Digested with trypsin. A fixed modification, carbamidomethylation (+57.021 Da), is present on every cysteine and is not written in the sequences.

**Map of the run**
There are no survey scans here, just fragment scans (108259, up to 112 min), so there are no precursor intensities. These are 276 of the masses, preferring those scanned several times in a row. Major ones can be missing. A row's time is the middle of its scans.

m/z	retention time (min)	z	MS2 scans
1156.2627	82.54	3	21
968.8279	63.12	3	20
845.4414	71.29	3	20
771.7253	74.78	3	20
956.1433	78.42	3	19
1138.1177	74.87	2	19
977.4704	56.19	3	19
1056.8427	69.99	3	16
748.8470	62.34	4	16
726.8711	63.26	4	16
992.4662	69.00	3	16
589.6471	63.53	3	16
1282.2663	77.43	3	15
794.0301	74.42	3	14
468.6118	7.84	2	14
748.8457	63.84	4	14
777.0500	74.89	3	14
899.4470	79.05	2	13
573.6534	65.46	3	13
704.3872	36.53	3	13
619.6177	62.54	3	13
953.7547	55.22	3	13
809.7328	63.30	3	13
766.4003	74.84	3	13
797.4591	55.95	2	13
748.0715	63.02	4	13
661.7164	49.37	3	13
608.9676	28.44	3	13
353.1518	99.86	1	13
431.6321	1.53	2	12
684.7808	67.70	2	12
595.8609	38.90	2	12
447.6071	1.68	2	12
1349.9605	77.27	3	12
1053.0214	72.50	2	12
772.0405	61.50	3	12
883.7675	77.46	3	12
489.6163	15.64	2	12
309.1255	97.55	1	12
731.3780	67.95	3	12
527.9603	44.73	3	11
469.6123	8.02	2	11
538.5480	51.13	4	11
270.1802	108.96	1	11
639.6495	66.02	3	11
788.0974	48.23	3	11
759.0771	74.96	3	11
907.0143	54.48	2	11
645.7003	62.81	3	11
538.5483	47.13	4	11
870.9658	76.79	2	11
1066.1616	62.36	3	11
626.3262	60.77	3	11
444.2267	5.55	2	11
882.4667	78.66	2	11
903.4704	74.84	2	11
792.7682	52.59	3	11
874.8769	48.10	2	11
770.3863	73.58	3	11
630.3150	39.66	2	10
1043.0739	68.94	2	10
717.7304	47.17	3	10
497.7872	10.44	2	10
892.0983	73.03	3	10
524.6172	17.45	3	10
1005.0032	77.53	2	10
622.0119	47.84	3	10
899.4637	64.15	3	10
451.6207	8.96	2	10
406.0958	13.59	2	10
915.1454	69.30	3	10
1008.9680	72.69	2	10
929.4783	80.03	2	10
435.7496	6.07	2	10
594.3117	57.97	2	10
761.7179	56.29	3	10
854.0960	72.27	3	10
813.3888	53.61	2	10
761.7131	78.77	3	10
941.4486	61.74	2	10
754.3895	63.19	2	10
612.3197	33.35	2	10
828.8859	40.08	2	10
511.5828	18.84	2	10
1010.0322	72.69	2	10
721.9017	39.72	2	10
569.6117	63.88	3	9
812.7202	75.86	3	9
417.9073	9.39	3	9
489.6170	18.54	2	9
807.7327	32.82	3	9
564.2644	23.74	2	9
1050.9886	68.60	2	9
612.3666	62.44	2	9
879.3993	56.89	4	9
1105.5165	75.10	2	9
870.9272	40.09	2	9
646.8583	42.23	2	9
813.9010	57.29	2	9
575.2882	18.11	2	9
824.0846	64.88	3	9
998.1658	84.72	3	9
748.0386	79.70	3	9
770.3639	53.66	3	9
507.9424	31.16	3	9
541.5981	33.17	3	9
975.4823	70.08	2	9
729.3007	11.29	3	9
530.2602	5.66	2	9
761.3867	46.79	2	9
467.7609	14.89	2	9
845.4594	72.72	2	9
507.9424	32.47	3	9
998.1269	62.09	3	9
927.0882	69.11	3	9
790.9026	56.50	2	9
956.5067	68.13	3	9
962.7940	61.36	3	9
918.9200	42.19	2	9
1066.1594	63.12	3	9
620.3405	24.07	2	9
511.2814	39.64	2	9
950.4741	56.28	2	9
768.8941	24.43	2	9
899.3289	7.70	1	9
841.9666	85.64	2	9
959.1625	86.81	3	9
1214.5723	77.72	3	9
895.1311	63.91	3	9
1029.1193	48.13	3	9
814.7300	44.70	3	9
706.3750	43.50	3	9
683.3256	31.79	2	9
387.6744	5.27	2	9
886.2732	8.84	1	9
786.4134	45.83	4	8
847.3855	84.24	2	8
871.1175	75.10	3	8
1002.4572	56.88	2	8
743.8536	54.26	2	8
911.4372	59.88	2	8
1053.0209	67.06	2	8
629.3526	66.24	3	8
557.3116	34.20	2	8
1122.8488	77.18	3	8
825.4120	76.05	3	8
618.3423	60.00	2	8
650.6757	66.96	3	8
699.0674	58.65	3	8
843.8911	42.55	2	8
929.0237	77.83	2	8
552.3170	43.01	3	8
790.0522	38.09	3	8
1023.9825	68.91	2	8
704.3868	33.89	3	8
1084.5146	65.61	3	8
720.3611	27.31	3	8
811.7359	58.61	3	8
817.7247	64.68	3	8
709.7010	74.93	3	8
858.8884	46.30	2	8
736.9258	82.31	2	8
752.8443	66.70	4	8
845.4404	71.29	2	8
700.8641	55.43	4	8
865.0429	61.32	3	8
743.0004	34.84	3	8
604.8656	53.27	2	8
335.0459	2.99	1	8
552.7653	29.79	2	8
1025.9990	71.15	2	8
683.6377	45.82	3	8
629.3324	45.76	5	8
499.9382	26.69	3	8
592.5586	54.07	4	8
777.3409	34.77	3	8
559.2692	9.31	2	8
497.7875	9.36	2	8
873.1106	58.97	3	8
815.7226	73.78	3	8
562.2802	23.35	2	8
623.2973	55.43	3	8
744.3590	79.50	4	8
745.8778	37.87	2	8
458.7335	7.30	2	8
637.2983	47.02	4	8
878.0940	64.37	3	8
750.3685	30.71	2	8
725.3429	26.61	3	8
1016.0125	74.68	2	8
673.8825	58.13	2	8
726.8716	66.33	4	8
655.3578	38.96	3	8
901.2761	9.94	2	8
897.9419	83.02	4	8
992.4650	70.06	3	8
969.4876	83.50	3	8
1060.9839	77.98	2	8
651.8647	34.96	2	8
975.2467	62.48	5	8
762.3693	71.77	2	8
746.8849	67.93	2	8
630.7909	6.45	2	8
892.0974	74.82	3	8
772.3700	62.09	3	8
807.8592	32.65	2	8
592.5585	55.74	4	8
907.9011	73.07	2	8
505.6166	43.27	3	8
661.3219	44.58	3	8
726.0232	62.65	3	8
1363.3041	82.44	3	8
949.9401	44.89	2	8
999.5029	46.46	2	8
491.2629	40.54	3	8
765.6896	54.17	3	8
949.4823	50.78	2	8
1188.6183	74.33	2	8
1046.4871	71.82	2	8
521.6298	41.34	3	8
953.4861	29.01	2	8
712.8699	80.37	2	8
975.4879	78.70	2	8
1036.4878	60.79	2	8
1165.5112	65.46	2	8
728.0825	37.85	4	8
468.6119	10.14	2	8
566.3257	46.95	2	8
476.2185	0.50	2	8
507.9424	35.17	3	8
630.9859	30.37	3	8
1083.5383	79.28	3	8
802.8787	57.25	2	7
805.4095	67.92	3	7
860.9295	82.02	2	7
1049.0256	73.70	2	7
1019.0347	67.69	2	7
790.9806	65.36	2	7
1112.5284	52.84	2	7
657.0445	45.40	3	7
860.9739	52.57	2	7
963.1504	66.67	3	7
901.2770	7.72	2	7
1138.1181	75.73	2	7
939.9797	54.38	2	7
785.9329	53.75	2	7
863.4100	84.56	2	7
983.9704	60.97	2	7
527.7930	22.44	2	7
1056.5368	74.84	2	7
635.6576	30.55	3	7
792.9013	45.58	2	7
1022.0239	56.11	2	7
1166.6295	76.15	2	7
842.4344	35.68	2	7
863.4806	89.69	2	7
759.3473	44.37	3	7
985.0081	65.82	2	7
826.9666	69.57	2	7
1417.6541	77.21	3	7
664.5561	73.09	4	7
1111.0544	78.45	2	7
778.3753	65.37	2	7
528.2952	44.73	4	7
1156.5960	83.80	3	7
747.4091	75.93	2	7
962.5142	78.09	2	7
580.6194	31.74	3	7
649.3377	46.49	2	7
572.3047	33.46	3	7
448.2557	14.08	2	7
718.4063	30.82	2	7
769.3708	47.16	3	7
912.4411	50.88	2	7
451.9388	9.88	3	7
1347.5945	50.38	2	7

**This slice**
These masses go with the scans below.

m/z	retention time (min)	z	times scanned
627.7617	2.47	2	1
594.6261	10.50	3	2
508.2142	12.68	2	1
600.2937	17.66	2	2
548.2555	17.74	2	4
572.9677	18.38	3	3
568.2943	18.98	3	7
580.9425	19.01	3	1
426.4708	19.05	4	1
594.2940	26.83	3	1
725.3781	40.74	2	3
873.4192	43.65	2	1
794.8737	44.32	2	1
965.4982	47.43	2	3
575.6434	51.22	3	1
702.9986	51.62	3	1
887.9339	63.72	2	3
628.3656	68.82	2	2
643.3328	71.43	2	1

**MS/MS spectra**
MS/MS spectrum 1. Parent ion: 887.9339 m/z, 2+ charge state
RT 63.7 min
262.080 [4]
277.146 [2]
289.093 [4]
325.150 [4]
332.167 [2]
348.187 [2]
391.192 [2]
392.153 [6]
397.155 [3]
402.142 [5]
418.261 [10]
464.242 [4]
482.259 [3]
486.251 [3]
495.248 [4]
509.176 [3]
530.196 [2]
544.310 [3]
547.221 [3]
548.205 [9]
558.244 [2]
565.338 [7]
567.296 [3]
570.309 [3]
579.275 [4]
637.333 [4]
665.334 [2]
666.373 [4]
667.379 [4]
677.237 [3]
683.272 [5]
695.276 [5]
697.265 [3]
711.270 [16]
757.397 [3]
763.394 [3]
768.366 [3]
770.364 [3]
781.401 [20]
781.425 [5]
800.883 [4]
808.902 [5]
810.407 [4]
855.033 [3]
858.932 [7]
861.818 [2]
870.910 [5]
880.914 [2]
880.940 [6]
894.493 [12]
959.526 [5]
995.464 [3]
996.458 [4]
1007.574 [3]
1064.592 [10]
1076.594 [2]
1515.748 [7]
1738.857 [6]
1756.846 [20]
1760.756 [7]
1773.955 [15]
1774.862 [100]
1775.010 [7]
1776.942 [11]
Assignment: GTTCQYGLIDTFALSK
How sure: 0.99
Assigned peaks: 402.142 b4-H2O, 418.261 y4, 509.176 internal-CQYG, 530.196 b5-H2O, 548.205 b5, 565.338 y5, 666.373 y6, 711.270 b6, 763.394 y7-H2O, 781.401 y7, 808.902 y14²⁺, 894.493 y8, 1007.574 y9, 1064.592 y10, 1515.748 y13, 1774.862 prec

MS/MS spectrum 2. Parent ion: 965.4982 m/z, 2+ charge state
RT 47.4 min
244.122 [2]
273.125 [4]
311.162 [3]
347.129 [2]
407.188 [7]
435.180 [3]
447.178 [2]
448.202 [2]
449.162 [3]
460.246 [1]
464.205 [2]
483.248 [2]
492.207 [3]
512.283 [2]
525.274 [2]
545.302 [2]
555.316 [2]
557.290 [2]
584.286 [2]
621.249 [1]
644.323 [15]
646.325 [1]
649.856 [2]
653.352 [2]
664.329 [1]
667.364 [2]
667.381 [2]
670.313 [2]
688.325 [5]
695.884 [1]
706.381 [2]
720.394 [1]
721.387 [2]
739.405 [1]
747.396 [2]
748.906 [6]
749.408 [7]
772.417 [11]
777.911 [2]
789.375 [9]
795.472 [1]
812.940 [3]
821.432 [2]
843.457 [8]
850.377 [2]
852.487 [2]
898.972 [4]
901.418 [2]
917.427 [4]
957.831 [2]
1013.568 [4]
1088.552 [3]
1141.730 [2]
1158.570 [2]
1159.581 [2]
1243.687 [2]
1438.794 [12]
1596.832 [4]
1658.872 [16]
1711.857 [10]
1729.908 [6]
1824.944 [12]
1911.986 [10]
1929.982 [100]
Assignment: AEAYGPVTQGIAKPVNDLS
How sure: 0.99
Assigned peaks: 448.202 y4, 492.207 b5, 644.323 y6, 670.313 b7-H2O, 688.325 b7, 739.405 y15-H2O²⁺, 772.417 y7, 789.375 b8, 821.432 y16-NH3²⁺, 843.457 y8, 917.427 b9, 1013.568 y10, 1158.570 b12, 1159.581 b12 M+1, 1438.794 y14, 1596.832 b16, 1658.872 y16, 1711.857 b17, 1729.908 y17, 1824.944 b18, 1929.982 prec

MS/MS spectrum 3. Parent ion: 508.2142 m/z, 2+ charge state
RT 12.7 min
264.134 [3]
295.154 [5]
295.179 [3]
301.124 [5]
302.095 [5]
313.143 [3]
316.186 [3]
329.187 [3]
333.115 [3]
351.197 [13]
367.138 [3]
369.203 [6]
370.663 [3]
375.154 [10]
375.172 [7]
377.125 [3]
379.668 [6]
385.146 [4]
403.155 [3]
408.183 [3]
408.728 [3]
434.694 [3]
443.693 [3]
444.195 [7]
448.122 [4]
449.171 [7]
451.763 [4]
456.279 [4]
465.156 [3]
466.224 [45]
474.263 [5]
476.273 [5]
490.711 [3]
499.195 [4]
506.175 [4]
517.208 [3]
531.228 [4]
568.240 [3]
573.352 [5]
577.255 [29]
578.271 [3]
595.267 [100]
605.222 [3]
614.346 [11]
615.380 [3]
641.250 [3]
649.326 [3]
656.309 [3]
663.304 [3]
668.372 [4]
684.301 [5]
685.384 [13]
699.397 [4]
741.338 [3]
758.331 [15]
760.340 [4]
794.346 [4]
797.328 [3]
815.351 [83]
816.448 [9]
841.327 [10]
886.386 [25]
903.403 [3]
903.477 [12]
Assignment: EAGYEDGFK
How sure: 0.99
Assigned peaks: 302.095 internal-EDG, 351.197 y3, 370.663 y6-H2O²⁺, 379.668 y6²⁺, 403.155 b4-H2O, 408.183 y7²⁺, 434.694 y8-H2O²⁺, 443.693 y8²⁺, 465.156 internal-GYED, 466.224 y4, 577.255 y5-H2O, 595.267 y5, 758.331 y6, 797.328 y7-H2O, 815.351 y7, 886.386 y8

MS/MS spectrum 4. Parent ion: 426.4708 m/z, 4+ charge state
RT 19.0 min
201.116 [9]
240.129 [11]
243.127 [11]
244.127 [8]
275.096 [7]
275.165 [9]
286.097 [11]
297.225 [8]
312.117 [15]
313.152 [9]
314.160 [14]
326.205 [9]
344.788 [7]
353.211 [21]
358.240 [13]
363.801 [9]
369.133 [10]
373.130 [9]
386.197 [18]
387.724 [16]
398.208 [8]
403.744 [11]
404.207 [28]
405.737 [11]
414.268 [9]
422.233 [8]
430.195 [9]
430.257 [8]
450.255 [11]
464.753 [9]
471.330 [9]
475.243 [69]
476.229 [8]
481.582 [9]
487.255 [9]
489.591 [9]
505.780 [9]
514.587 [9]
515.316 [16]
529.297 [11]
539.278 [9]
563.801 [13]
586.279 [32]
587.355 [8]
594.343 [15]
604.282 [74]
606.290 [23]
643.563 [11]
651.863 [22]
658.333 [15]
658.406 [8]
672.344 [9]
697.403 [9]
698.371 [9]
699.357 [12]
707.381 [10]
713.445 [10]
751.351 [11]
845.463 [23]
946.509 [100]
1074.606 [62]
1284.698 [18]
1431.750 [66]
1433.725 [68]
Assignment: AEAEDIKTKLEAEGAK
How sure: 0.99
Assigned peaks: 244.127 a3, 275.165 y3, 358.240 internal-KTK, 386.197 y4-H2O, 404.207 y4, 464.753 y9-H2O²⁺, 475.243 y5, 529.297 y10-NH3²⁺, 586.279 y6-H2O, 594.343 y11²⁺, 604.282 y6, 651.863 y12²⁺, 699.357 y7-H2O, 707.381 y13-H2O²⁺, 845.463 y8, 946.509 y9, 1074.606 y10, 1284.698 y12-H2O, 1431.750 y13

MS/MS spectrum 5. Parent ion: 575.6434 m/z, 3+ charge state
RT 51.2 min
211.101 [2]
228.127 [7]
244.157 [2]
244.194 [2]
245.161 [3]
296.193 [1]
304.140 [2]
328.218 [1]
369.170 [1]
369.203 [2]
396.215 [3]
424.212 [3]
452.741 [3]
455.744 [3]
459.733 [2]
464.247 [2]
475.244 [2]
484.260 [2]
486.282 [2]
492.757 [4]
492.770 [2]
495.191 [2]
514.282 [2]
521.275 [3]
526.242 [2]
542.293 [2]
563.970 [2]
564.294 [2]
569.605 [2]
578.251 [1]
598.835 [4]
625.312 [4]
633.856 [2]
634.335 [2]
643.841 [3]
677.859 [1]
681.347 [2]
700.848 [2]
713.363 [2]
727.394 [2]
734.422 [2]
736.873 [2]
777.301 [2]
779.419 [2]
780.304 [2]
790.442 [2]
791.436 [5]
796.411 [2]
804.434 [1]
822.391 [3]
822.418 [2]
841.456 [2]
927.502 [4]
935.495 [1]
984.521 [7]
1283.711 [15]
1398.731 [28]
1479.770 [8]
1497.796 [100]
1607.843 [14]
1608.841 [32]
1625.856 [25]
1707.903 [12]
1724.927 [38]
Assignment: VQVDSLVGHGGIFATPK
How sure: 0.99
Assigned peaks: 424.212 b4-H2O, 455.744 y9-NH3²⁺, 459.733 b9-NH3²⁺, 464.247 y9²⁺, 484.260 y10-NH3²⁺, 492.770 y10²⁺, 542.293 y11²⁺, 598.835 y12²⁺, 625.312 b6-NH3, 633.856 y13-NH3²⁺, 790.442 y8, 804.434 y16-H2O²⁺, 927.502 y9, 935.495 b9, 984.521 y10, 1283.711 y13, 1398.731 y14, 1479.770 y15-H2O, 1497.796 y15, 1607.843 y16-H2O, 1608.841 y16-NH3, 1625.856 y16, 1724.927 prec

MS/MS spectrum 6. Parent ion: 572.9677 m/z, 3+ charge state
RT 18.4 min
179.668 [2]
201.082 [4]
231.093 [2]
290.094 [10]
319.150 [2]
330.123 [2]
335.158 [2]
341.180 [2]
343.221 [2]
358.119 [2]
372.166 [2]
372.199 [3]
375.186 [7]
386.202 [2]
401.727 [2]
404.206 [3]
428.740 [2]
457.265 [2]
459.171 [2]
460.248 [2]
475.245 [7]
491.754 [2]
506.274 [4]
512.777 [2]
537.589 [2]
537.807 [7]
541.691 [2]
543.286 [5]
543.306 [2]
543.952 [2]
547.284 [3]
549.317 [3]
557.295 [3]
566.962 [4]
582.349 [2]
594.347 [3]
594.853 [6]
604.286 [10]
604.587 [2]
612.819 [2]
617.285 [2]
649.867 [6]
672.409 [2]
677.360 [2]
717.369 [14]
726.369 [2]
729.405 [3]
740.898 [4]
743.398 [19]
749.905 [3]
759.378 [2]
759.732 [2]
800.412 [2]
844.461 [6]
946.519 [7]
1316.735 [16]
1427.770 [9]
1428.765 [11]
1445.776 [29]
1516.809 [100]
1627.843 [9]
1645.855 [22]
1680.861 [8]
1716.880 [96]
Assignment: none found

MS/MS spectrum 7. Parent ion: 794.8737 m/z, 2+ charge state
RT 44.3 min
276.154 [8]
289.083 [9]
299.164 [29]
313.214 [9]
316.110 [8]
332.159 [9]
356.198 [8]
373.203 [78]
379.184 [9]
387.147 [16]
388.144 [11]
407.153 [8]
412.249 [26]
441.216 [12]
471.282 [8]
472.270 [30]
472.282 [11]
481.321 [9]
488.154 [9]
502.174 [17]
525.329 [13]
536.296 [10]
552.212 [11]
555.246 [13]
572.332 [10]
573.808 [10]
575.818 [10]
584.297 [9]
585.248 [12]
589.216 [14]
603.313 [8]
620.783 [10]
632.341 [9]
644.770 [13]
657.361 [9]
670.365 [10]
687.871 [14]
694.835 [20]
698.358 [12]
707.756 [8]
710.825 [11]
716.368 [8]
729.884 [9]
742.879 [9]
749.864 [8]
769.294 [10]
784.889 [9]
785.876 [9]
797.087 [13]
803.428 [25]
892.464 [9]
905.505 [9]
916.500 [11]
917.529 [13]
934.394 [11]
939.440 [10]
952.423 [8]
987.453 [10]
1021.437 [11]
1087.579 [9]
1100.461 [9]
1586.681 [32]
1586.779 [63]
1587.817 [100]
Assignment: AEDADGNLSLMVPEK
How sure: 0.99
Assigned peaks: 276.154 y2, 316.110 b3, 332.159 internal-SLM, 373.203 y3, 387.147 b4, 472.282 y4, 502.174 b5, 603.313 y5, 694.835 y13²⁺, 769.294 b8-NH3, 785.876 prec-H2O²⁺, 803.428 y7, 916.500 y8, 1087.579 y10, 1100.461 b11-NH3

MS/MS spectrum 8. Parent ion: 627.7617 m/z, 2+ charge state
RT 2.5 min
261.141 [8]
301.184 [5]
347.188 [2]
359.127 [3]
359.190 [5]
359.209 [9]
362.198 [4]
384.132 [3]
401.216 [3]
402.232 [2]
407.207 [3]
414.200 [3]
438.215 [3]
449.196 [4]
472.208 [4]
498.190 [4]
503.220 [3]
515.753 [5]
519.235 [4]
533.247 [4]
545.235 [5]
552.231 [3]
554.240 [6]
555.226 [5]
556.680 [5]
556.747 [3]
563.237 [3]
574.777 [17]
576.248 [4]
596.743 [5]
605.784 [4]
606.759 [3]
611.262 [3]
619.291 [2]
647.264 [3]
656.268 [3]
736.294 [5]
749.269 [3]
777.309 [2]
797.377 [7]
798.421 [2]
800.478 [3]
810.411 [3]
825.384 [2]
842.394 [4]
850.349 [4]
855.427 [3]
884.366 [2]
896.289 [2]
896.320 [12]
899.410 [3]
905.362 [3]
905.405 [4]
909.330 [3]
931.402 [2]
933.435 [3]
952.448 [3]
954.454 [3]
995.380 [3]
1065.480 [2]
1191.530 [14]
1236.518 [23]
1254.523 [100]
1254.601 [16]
Assignment: MKVCGCDGKAE
How sure: 0.90
Assigned peaks: 347.188 y3, 359.209 b3, 498.190 y9²⁺, 519.235 b4, 545.235 b10-H2O²⁺, 554.240 b10²⁺, 576.248 b5, 736.294 b6, 896.320 y8, 995.380 y9, 1254.523 prec

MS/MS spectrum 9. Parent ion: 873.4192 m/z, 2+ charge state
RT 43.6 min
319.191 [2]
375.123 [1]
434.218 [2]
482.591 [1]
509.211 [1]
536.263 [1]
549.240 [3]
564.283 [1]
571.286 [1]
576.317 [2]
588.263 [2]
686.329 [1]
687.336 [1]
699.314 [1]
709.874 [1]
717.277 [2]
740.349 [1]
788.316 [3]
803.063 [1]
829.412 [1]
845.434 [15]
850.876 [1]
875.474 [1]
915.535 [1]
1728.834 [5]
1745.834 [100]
Assignment: GFDSFYAIPAKDDTAK
How sure: 0.90
Assigned peaks: 319.191 y3, 434.218 y4, 549.240 y5, 717.277 b6, 788.316 b7, 845.434 y8

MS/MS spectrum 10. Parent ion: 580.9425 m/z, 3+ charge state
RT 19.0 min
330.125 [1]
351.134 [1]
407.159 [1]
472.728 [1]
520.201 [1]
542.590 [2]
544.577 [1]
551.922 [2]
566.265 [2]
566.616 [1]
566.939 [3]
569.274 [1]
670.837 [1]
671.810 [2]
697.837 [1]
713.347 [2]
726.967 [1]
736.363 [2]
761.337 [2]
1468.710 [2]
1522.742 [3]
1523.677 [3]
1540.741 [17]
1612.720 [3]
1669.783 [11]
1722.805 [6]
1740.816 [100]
Assignment: AEAEDIKTKLEAEGAK with a calcium ion in place of two protons (+37.947 Da); the site is not settled
How sure: 0.40
Assigned peaks: 330.125 internal-EAE, 569.274 b10²⁺, 670.837 y12²⁺, 1522.742 y14-H2O, 1523.677 b14, 1540.741 y14, 1669.783 y15, 1740.816 prec

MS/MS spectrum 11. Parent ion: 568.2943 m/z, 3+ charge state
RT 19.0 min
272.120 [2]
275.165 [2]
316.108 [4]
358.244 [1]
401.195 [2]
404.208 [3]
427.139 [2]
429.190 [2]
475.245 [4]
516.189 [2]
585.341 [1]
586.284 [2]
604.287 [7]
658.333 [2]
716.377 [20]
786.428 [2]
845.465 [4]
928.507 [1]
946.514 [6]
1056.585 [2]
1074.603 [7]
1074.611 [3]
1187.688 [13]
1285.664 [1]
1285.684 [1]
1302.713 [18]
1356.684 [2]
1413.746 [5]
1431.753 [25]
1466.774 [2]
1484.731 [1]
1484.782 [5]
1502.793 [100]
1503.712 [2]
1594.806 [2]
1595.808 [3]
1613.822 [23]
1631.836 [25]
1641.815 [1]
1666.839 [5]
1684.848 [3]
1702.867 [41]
The same neutral mass as scan 4, at another charge and at about the same time. The peaks in common include that scan's y3, y4, y5, y6, y8, y9, y10 and y13.
Assignment: AEAEDIKTKLEAEGAK
How sure: 0.99
Assigned peaks: 272.120 b3, 275.165 y3, 316.108 internal-AED, 358.244 internal-KTK, 404.208 y4, 429.190 internal-AEDI, 475.245 y5, 516.189 b5, 585.341 y11-H2O²⁺, 586.284 y6-H2O, 604.287 y6, 716.377 y13²⁺, 845.465 y8, 928.507 y9-H2O, 946.514 y9, 1056.585 y10-H2O, 1074.611 y10, 1187.688 y11, 1285.684 y12-NH3, 1302.713 y12, 1413.746 y13-H2O, 1431.753 y13, 1484.782 y14-H2O, 1502.793 y14, 1613.822 y15-H2O, 1631.836 y15, 1702.867 prec

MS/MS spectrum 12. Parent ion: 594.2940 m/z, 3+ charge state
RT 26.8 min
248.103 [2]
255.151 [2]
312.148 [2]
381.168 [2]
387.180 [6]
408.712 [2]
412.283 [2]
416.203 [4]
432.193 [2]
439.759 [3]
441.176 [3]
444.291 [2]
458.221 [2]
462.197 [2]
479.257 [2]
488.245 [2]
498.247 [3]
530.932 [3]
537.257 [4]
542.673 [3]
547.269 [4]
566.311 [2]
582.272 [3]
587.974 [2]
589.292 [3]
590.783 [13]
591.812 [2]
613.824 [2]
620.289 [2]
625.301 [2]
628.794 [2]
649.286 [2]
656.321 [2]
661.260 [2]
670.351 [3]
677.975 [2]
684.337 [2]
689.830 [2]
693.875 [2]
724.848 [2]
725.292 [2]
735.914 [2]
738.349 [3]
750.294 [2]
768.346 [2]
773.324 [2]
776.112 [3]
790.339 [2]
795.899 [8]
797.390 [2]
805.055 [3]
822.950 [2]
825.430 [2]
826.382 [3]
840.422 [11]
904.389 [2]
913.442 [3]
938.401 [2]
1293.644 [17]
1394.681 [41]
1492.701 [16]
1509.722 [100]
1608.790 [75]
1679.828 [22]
Assignment: TAVDTLSYNENEIRR
How sure: 0.99
Assigned peaks: 387.180 b4, 408.712 y6²⁺, 547.269 y8²⁺, 582.272 y9-NH3²⁺, 590.783 y9²⁺, 670.351 y5-NH3, 795.899 y13-H2O²⁺, 840.422 y14²⁺, 913.442 y7-NH3, 1293.644 y10, 1394.681 y11, 1492.701 y12-NH3, 1509.722 y12, 1608.790 y13, 1679.828 y14

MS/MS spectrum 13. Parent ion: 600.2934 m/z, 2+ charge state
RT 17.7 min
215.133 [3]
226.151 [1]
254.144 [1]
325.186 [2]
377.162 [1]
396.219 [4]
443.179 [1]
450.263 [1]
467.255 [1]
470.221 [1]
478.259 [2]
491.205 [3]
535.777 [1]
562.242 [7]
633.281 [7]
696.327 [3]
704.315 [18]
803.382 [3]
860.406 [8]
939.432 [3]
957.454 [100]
Assignment: ELPGVAAANDKD
How sure: 0.99
Assigned peaks: 325.186 internal-PGVA, 377.162 y3, 396.219 internal-PGVAA, 467.255 internal-PGVAAA, 470.221 y10-H2O²⁺, 478.259 b5-H2O, 491.205 y4, 535.777 y11²⁺, 562.242 y5, 633.281 y6, 704.315 y7, 803.382 y8, 860.406 y9, 957.454 y10

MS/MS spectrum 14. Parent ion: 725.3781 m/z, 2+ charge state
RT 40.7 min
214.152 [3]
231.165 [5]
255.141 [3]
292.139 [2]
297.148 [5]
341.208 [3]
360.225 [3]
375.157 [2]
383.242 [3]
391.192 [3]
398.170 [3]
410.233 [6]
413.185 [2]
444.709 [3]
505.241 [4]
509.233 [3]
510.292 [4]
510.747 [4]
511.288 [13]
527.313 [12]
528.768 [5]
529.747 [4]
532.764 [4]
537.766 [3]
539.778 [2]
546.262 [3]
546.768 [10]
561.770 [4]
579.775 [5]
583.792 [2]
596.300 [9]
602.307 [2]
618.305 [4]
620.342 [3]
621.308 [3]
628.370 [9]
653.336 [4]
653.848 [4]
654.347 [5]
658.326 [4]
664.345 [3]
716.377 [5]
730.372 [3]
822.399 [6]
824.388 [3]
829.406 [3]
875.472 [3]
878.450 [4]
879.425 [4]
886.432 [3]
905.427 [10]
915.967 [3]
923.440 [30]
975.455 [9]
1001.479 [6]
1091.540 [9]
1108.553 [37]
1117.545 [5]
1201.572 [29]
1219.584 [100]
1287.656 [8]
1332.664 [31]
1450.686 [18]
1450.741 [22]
Assignment: YGLGSKDTTPAQIV
How sure: 0.99
Assigned peaks: 231.165 y2, 391.192 b4, 410.233 internal-PAQI, 510.292 y5-NH3, 510.747 b10²⁺, 527.313 y5, 537.766 b11-NH3²⁺, 546.262 b11²⁺, 628.370 y6, 658.326 b13-NH3²⁺, 716.377 prec-H2O²⁺, 822.399 b8, 905.427 b9-H2O, 923.440 b9, 1091.540 b11, 1201.572 b12-H2O, 1219.584 b12, 1332.664 b13

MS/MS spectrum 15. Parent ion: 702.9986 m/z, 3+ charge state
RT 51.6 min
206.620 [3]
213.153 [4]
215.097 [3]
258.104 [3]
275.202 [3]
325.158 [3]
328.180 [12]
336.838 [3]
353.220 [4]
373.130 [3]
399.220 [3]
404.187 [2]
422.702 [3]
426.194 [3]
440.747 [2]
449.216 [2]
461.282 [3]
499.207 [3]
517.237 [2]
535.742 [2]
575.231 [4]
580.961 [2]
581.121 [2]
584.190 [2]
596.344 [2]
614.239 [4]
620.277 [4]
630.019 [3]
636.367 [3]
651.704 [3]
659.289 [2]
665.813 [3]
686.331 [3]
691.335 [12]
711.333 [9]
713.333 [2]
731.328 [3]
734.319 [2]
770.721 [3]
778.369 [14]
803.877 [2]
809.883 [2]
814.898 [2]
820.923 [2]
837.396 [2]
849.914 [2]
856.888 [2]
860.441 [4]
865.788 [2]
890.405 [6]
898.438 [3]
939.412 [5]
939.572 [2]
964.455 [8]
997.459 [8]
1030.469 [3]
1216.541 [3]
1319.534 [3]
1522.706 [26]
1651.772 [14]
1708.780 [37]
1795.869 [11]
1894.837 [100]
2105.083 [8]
Assignment: LVDAGETGTADLWSDDWKK
How sure: 0.99
Assigned peaks: 258.104 internal-AGE, 275.202 y2, 328.180 b3, 373.130 internal-DAGE, 399.220 b4, 461.282 y3, 686.331 b7, 691.335 y5, 711.333 y12²⁺, 778.369 y6, 890.405 y16²⁺, 939.412 y17-NH3²⁺, 964.455 y7, 997.459 y18²⁺, 1030.469 b11, 1522.706 y13, 1651.772 y14, 1708.780 y15, 1894.837 y17

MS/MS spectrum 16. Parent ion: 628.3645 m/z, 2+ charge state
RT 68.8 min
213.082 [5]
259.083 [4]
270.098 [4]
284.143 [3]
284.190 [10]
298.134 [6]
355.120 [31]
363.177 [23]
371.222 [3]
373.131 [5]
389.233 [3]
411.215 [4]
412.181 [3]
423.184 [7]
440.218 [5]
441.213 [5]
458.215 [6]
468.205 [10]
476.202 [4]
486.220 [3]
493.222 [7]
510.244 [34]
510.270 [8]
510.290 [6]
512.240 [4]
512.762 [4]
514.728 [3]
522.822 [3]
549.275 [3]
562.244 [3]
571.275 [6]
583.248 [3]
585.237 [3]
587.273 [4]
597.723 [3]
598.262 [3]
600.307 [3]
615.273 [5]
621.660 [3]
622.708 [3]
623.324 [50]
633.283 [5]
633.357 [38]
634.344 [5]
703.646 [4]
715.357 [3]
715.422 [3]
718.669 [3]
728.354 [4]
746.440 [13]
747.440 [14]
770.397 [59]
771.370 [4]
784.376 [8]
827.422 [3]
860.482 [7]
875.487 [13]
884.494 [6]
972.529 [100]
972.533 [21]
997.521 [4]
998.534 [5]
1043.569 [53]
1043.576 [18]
Assignment: VIAPELPFEIK
How sure: 0.99
Assigned peaks: 371.222 y3-H2O, 389.233 y3, 510.290 b5, 633.357 y5, 746.440 y6, 875.487 y7, 972.533 y8, 1043.576 y9

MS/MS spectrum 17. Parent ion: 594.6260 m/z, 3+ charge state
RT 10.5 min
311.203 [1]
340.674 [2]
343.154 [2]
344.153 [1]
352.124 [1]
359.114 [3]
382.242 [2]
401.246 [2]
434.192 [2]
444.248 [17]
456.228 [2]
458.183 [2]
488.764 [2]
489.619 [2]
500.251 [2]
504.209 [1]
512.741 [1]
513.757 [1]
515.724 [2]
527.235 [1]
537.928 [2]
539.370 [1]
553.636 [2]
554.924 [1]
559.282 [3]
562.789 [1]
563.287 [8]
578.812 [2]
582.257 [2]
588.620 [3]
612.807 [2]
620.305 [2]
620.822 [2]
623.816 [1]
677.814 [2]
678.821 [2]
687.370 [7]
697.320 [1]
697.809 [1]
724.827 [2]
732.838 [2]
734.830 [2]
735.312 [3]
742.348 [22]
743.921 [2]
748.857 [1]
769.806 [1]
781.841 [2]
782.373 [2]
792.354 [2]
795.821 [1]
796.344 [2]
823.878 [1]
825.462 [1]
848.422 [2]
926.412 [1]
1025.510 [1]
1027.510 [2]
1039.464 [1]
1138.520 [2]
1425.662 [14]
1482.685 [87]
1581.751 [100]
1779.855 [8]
Assignment: SIVGADDVNSHKDPATR
How sure: 0.99
Assigned peaks: 359.114 internal-GADD, 444.248 y4, 456.228 y8²⁺, 559.282 y5, 562.789 y10²⁺, 588.620 prec-H2O³⁺, 620.305 y11²⁺, 677.814 y12²⁺, 687.370 y6, 732.838 y14-H2O²⁺, 782.373 y15-H2O²⁺, 1025.510 y9, 1425.662 y13, 1482.685 y14, 1581.751 y15

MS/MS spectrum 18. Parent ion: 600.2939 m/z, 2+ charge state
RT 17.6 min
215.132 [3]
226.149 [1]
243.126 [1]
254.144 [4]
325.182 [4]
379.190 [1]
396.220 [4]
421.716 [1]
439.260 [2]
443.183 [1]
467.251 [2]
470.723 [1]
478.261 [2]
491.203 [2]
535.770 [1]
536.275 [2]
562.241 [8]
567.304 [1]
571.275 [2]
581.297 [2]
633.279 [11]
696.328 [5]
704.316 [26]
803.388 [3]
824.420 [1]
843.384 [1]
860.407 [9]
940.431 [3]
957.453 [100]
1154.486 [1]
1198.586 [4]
The same precursor as scan 13 and at about the same time. Recurring here: that scan's y4, y5, y6, y7, y8, y9, y10 and y11²⁺.
Assignment: ELPGVAAANDKD
How sure: 0.99
Assigned peaks: 325.182 internal-PGVA, 379.190 b4-H2O, 396.220 internal-PGVAA, 470.723 y10-NH3²⁺, 478.261 b5-H2O, 491.203 y4, 535.770 y11²⁺, 562.241 y5, 567.304 b6, 633.279 y6, 704.316 y7, 803.388 y8, 843.384 y9-NH3, 860.407 y9, 940.431 y10-NH3, 957.453 y10

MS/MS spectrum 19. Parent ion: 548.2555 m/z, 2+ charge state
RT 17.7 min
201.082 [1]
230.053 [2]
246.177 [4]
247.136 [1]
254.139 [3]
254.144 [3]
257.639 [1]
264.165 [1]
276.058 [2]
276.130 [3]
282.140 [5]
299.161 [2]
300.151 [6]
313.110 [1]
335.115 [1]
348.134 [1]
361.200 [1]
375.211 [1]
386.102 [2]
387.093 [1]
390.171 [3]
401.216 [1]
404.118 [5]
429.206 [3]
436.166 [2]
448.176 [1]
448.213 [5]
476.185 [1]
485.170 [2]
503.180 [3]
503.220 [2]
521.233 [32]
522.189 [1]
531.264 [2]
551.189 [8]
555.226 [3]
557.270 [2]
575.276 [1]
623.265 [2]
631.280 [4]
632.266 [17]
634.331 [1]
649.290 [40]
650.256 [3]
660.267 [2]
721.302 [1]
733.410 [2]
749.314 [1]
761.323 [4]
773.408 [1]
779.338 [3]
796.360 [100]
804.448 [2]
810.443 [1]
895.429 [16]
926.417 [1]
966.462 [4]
Assignment: EAVFQCDVK
How sure: 0.99
Assigned peaks: 201.082 b2, 246.177 y2, 276.130 internal-FQ, 282.140 b3-H2O, 300.151 b3, 361.200 y3, 390.171 y6-NH3²⁺, 404.118 internal-QCD, 429.206 b4-H2O, 448.213 y7²⁺, 503.220 y4-H2O, 521.233 y4, 551.189 internal-FQCD, 557.270 b5-H2O, 575.276 b5, 631.280 y5-H2O, 632.266 y5-NH3, 649.290 y5, 779.338 y6-NH3, 796.360 y6, 895.429 y7, 966.462 y8

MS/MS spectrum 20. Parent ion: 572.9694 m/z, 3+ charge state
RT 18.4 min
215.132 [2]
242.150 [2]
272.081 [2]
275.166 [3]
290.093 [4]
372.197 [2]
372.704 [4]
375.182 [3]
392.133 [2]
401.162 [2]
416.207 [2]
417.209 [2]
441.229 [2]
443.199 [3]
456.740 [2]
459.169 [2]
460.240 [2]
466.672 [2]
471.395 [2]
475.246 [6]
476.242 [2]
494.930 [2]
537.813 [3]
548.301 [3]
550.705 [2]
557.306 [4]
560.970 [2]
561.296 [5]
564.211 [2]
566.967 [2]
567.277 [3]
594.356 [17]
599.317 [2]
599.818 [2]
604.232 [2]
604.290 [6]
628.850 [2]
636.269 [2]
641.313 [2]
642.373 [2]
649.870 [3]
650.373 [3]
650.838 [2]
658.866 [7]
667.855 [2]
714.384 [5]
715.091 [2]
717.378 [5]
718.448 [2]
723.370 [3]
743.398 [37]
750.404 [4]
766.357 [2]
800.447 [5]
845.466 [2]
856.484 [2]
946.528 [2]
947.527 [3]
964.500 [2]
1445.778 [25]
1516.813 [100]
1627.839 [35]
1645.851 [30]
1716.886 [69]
Assignment: unidentified

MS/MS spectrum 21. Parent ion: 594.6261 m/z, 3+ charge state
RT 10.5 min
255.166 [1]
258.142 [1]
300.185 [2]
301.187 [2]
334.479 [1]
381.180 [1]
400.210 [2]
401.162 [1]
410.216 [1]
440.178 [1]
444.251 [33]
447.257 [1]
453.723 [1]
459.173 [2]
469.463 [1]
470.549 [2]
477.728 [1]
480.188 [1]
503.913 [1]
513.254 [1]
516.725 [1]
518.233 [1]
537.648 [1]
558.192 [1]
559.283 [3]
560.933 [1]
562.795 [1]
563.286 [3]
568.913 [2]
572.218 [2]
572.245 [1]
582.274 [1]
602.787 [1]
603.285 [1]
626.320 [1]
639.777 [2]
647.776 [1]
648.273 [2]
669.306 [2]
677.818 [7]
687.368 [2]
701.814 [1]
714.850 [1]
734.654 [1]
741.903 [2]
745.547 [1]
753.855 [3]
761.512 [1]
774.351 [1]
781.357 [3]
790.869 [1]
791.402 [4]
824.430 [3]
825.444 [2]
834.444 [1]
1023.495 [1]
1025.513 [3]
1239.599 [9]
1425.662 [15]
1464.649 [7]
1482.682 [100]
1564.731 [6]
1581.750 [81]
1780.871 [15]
The same precursor as scan 17 and at about the same time. Recurring here: that scan's y5, y6, y9, y10²⁺, y12²⁺, y13, y14 and y15.
Assignment: SIVGADDVNSHKDPATR
How sure: 0.99
Assigned peaks: 300.185 b3, 401.162 internal-ADDV, 444.251 y4, 513.254 y9²⁺, 559.283 y5, 562.795 y10²⁺, 603.285 b12-H2O²⁺, 669.306 y12-NH3²⁺, 677.818 y12²⁺, 687.368 y6, 753.855 b15²⁺, 824.430 y7, 1025.513 y9, 1239.599 y11, 1425.662 y13, 1464.649 y14-H2O, 1482.682 y14, 1564.731 y15-NH3, 1581.750 y15

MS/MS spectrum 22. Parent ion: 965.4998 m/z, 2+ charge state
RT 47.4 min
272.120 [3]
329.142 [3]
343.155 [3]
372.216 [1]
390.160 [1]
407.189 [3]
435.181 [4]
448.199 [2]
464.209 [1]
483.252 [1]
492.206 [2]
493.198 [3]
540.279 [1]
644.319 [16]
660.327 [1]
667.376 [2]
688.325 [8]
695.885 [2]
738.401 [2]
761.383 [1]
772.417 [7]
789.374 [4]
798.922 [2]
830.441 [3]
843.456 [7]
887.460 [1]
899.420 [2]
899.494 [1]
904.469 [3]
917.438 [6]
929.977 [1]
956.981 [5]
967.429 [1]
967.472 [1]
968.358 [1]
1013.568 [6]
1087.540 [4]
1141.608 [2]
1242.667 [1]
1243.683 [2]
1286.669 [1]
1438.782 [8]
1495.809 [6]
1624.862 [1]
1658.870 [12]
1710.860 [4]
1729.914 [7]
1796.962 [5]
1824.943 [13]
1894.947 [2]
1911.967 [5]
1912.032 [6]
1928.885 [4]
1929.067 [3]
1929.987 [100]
Same precursor as scan 2 and at about the same time. Shared peaks include that scan's y4, y6, y7, y8, y10, y14, y16 and y17.
Assignment: AEAYGPVTQGIAKPVNDLS
How sure: 0.99
Assigned peaks: 272.120 b3, 329.142 internal-VND, 407.189 a4, 435.181 b4, 448.199 y4, 464.209 a5, 483.252 internal-PVTQG, 492.206 b5, 644.319 y6, 688.325 b7, 761.383 a8, 772.417 y7, 789.374 b8, 798.922 b16²⁺, 843.456 y8, 899.420 b9-H2O, 904.469 b18-NH3²⁺, 917.438 b9, 929.977 y18²⁺, 956.981 prec-NH3²⁺, 1013.568 y10, 1087.540 b11, 1141.608 y11, 1242.667 y12, 1286.669 b13, 1438.782 y14, 1495.809 y15, 1658.870 y16, 1729.914 y17, 1824.943 b18, 1929.987 prec

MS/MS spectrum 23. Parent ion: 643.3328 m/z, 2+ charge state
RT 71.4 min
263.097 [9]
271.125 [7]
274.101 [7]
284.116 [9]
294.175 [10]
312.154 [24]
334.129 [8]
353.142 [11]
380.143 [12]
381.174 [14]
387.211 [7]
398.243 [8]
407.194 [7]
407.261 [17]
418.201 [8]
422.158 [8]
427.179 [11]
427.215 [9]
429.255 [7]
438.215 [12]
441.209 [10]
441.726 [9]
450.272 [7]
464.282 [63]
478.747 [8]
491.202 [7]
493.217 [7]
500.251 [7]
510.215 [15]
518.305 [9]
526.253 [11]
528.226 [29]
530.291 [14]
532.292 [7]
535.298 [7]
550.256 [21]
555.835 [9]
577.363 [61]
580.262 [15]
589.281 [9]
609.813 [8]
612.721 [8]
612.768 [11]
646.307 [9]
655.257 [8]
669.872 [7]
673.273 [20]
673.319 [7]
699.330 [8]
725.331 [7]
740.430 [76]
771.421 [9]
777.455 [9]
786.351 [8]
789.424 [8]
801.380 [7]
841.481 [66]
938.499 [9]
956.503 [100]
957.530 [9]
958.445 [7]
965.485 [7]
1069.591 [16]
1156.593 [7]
Assignment: ESIDTYLGLFK
How sure: 0.99
Assigned peaks: 294.175 y2, 312.154 b3-H2O, 380.143 internal-DTY, 407.261 y3, 427.179 b4-H2O, 464.282 y4, 478.747 y8²⁺, 528.226 b5-H2O, 535.298 y9²⁺, 577.363 y5, 740.430 y6, 841.481 y7, 938.499 y8-H2O, 956.503 y8, 1069.591 y9

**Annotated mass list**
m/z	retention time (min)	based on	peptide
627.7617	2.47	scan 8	MKVCGCDGKAE
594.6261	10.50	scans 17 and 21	SIVGADDVNSHKDPATR
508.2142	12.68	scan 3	EAGYEDGFK
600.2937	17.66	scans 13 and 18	ELPGVAAANDKD
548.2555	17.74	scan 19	EAVFQCDVK
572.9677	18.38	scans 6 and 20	unlabelled
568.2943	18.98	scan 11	AEAEDIKTKLEAEGAK
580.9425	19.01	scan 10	AEAEDIKTKLEAEGAK with a calcium ion in place of two protons (+37.947 Da); the site is not settled (only a guess)
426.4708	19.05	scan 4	AEAEDIKTKLEAEGAK
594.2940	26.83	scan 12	TAVDTLSYNENEIRR
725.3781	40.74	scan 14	YGLGSKDTTPAQIV
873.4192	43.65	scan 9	GFDSFYAIPAKDDTAK
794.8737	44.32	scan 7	AEDADGNLSLMVPEK
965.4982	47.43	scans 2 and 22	AEAYGPVTQGIAKPVNDLS
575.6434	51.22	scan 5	VQVDSLVGHGGIFATPK
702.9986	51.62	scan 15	LVDAGETGTADLWSDDWKK
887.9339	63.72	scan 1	GTTCQYGLIDTFALSK
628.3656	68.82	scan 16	VIAPELPFEIK
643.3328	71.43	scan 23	ESIDTYLGLFK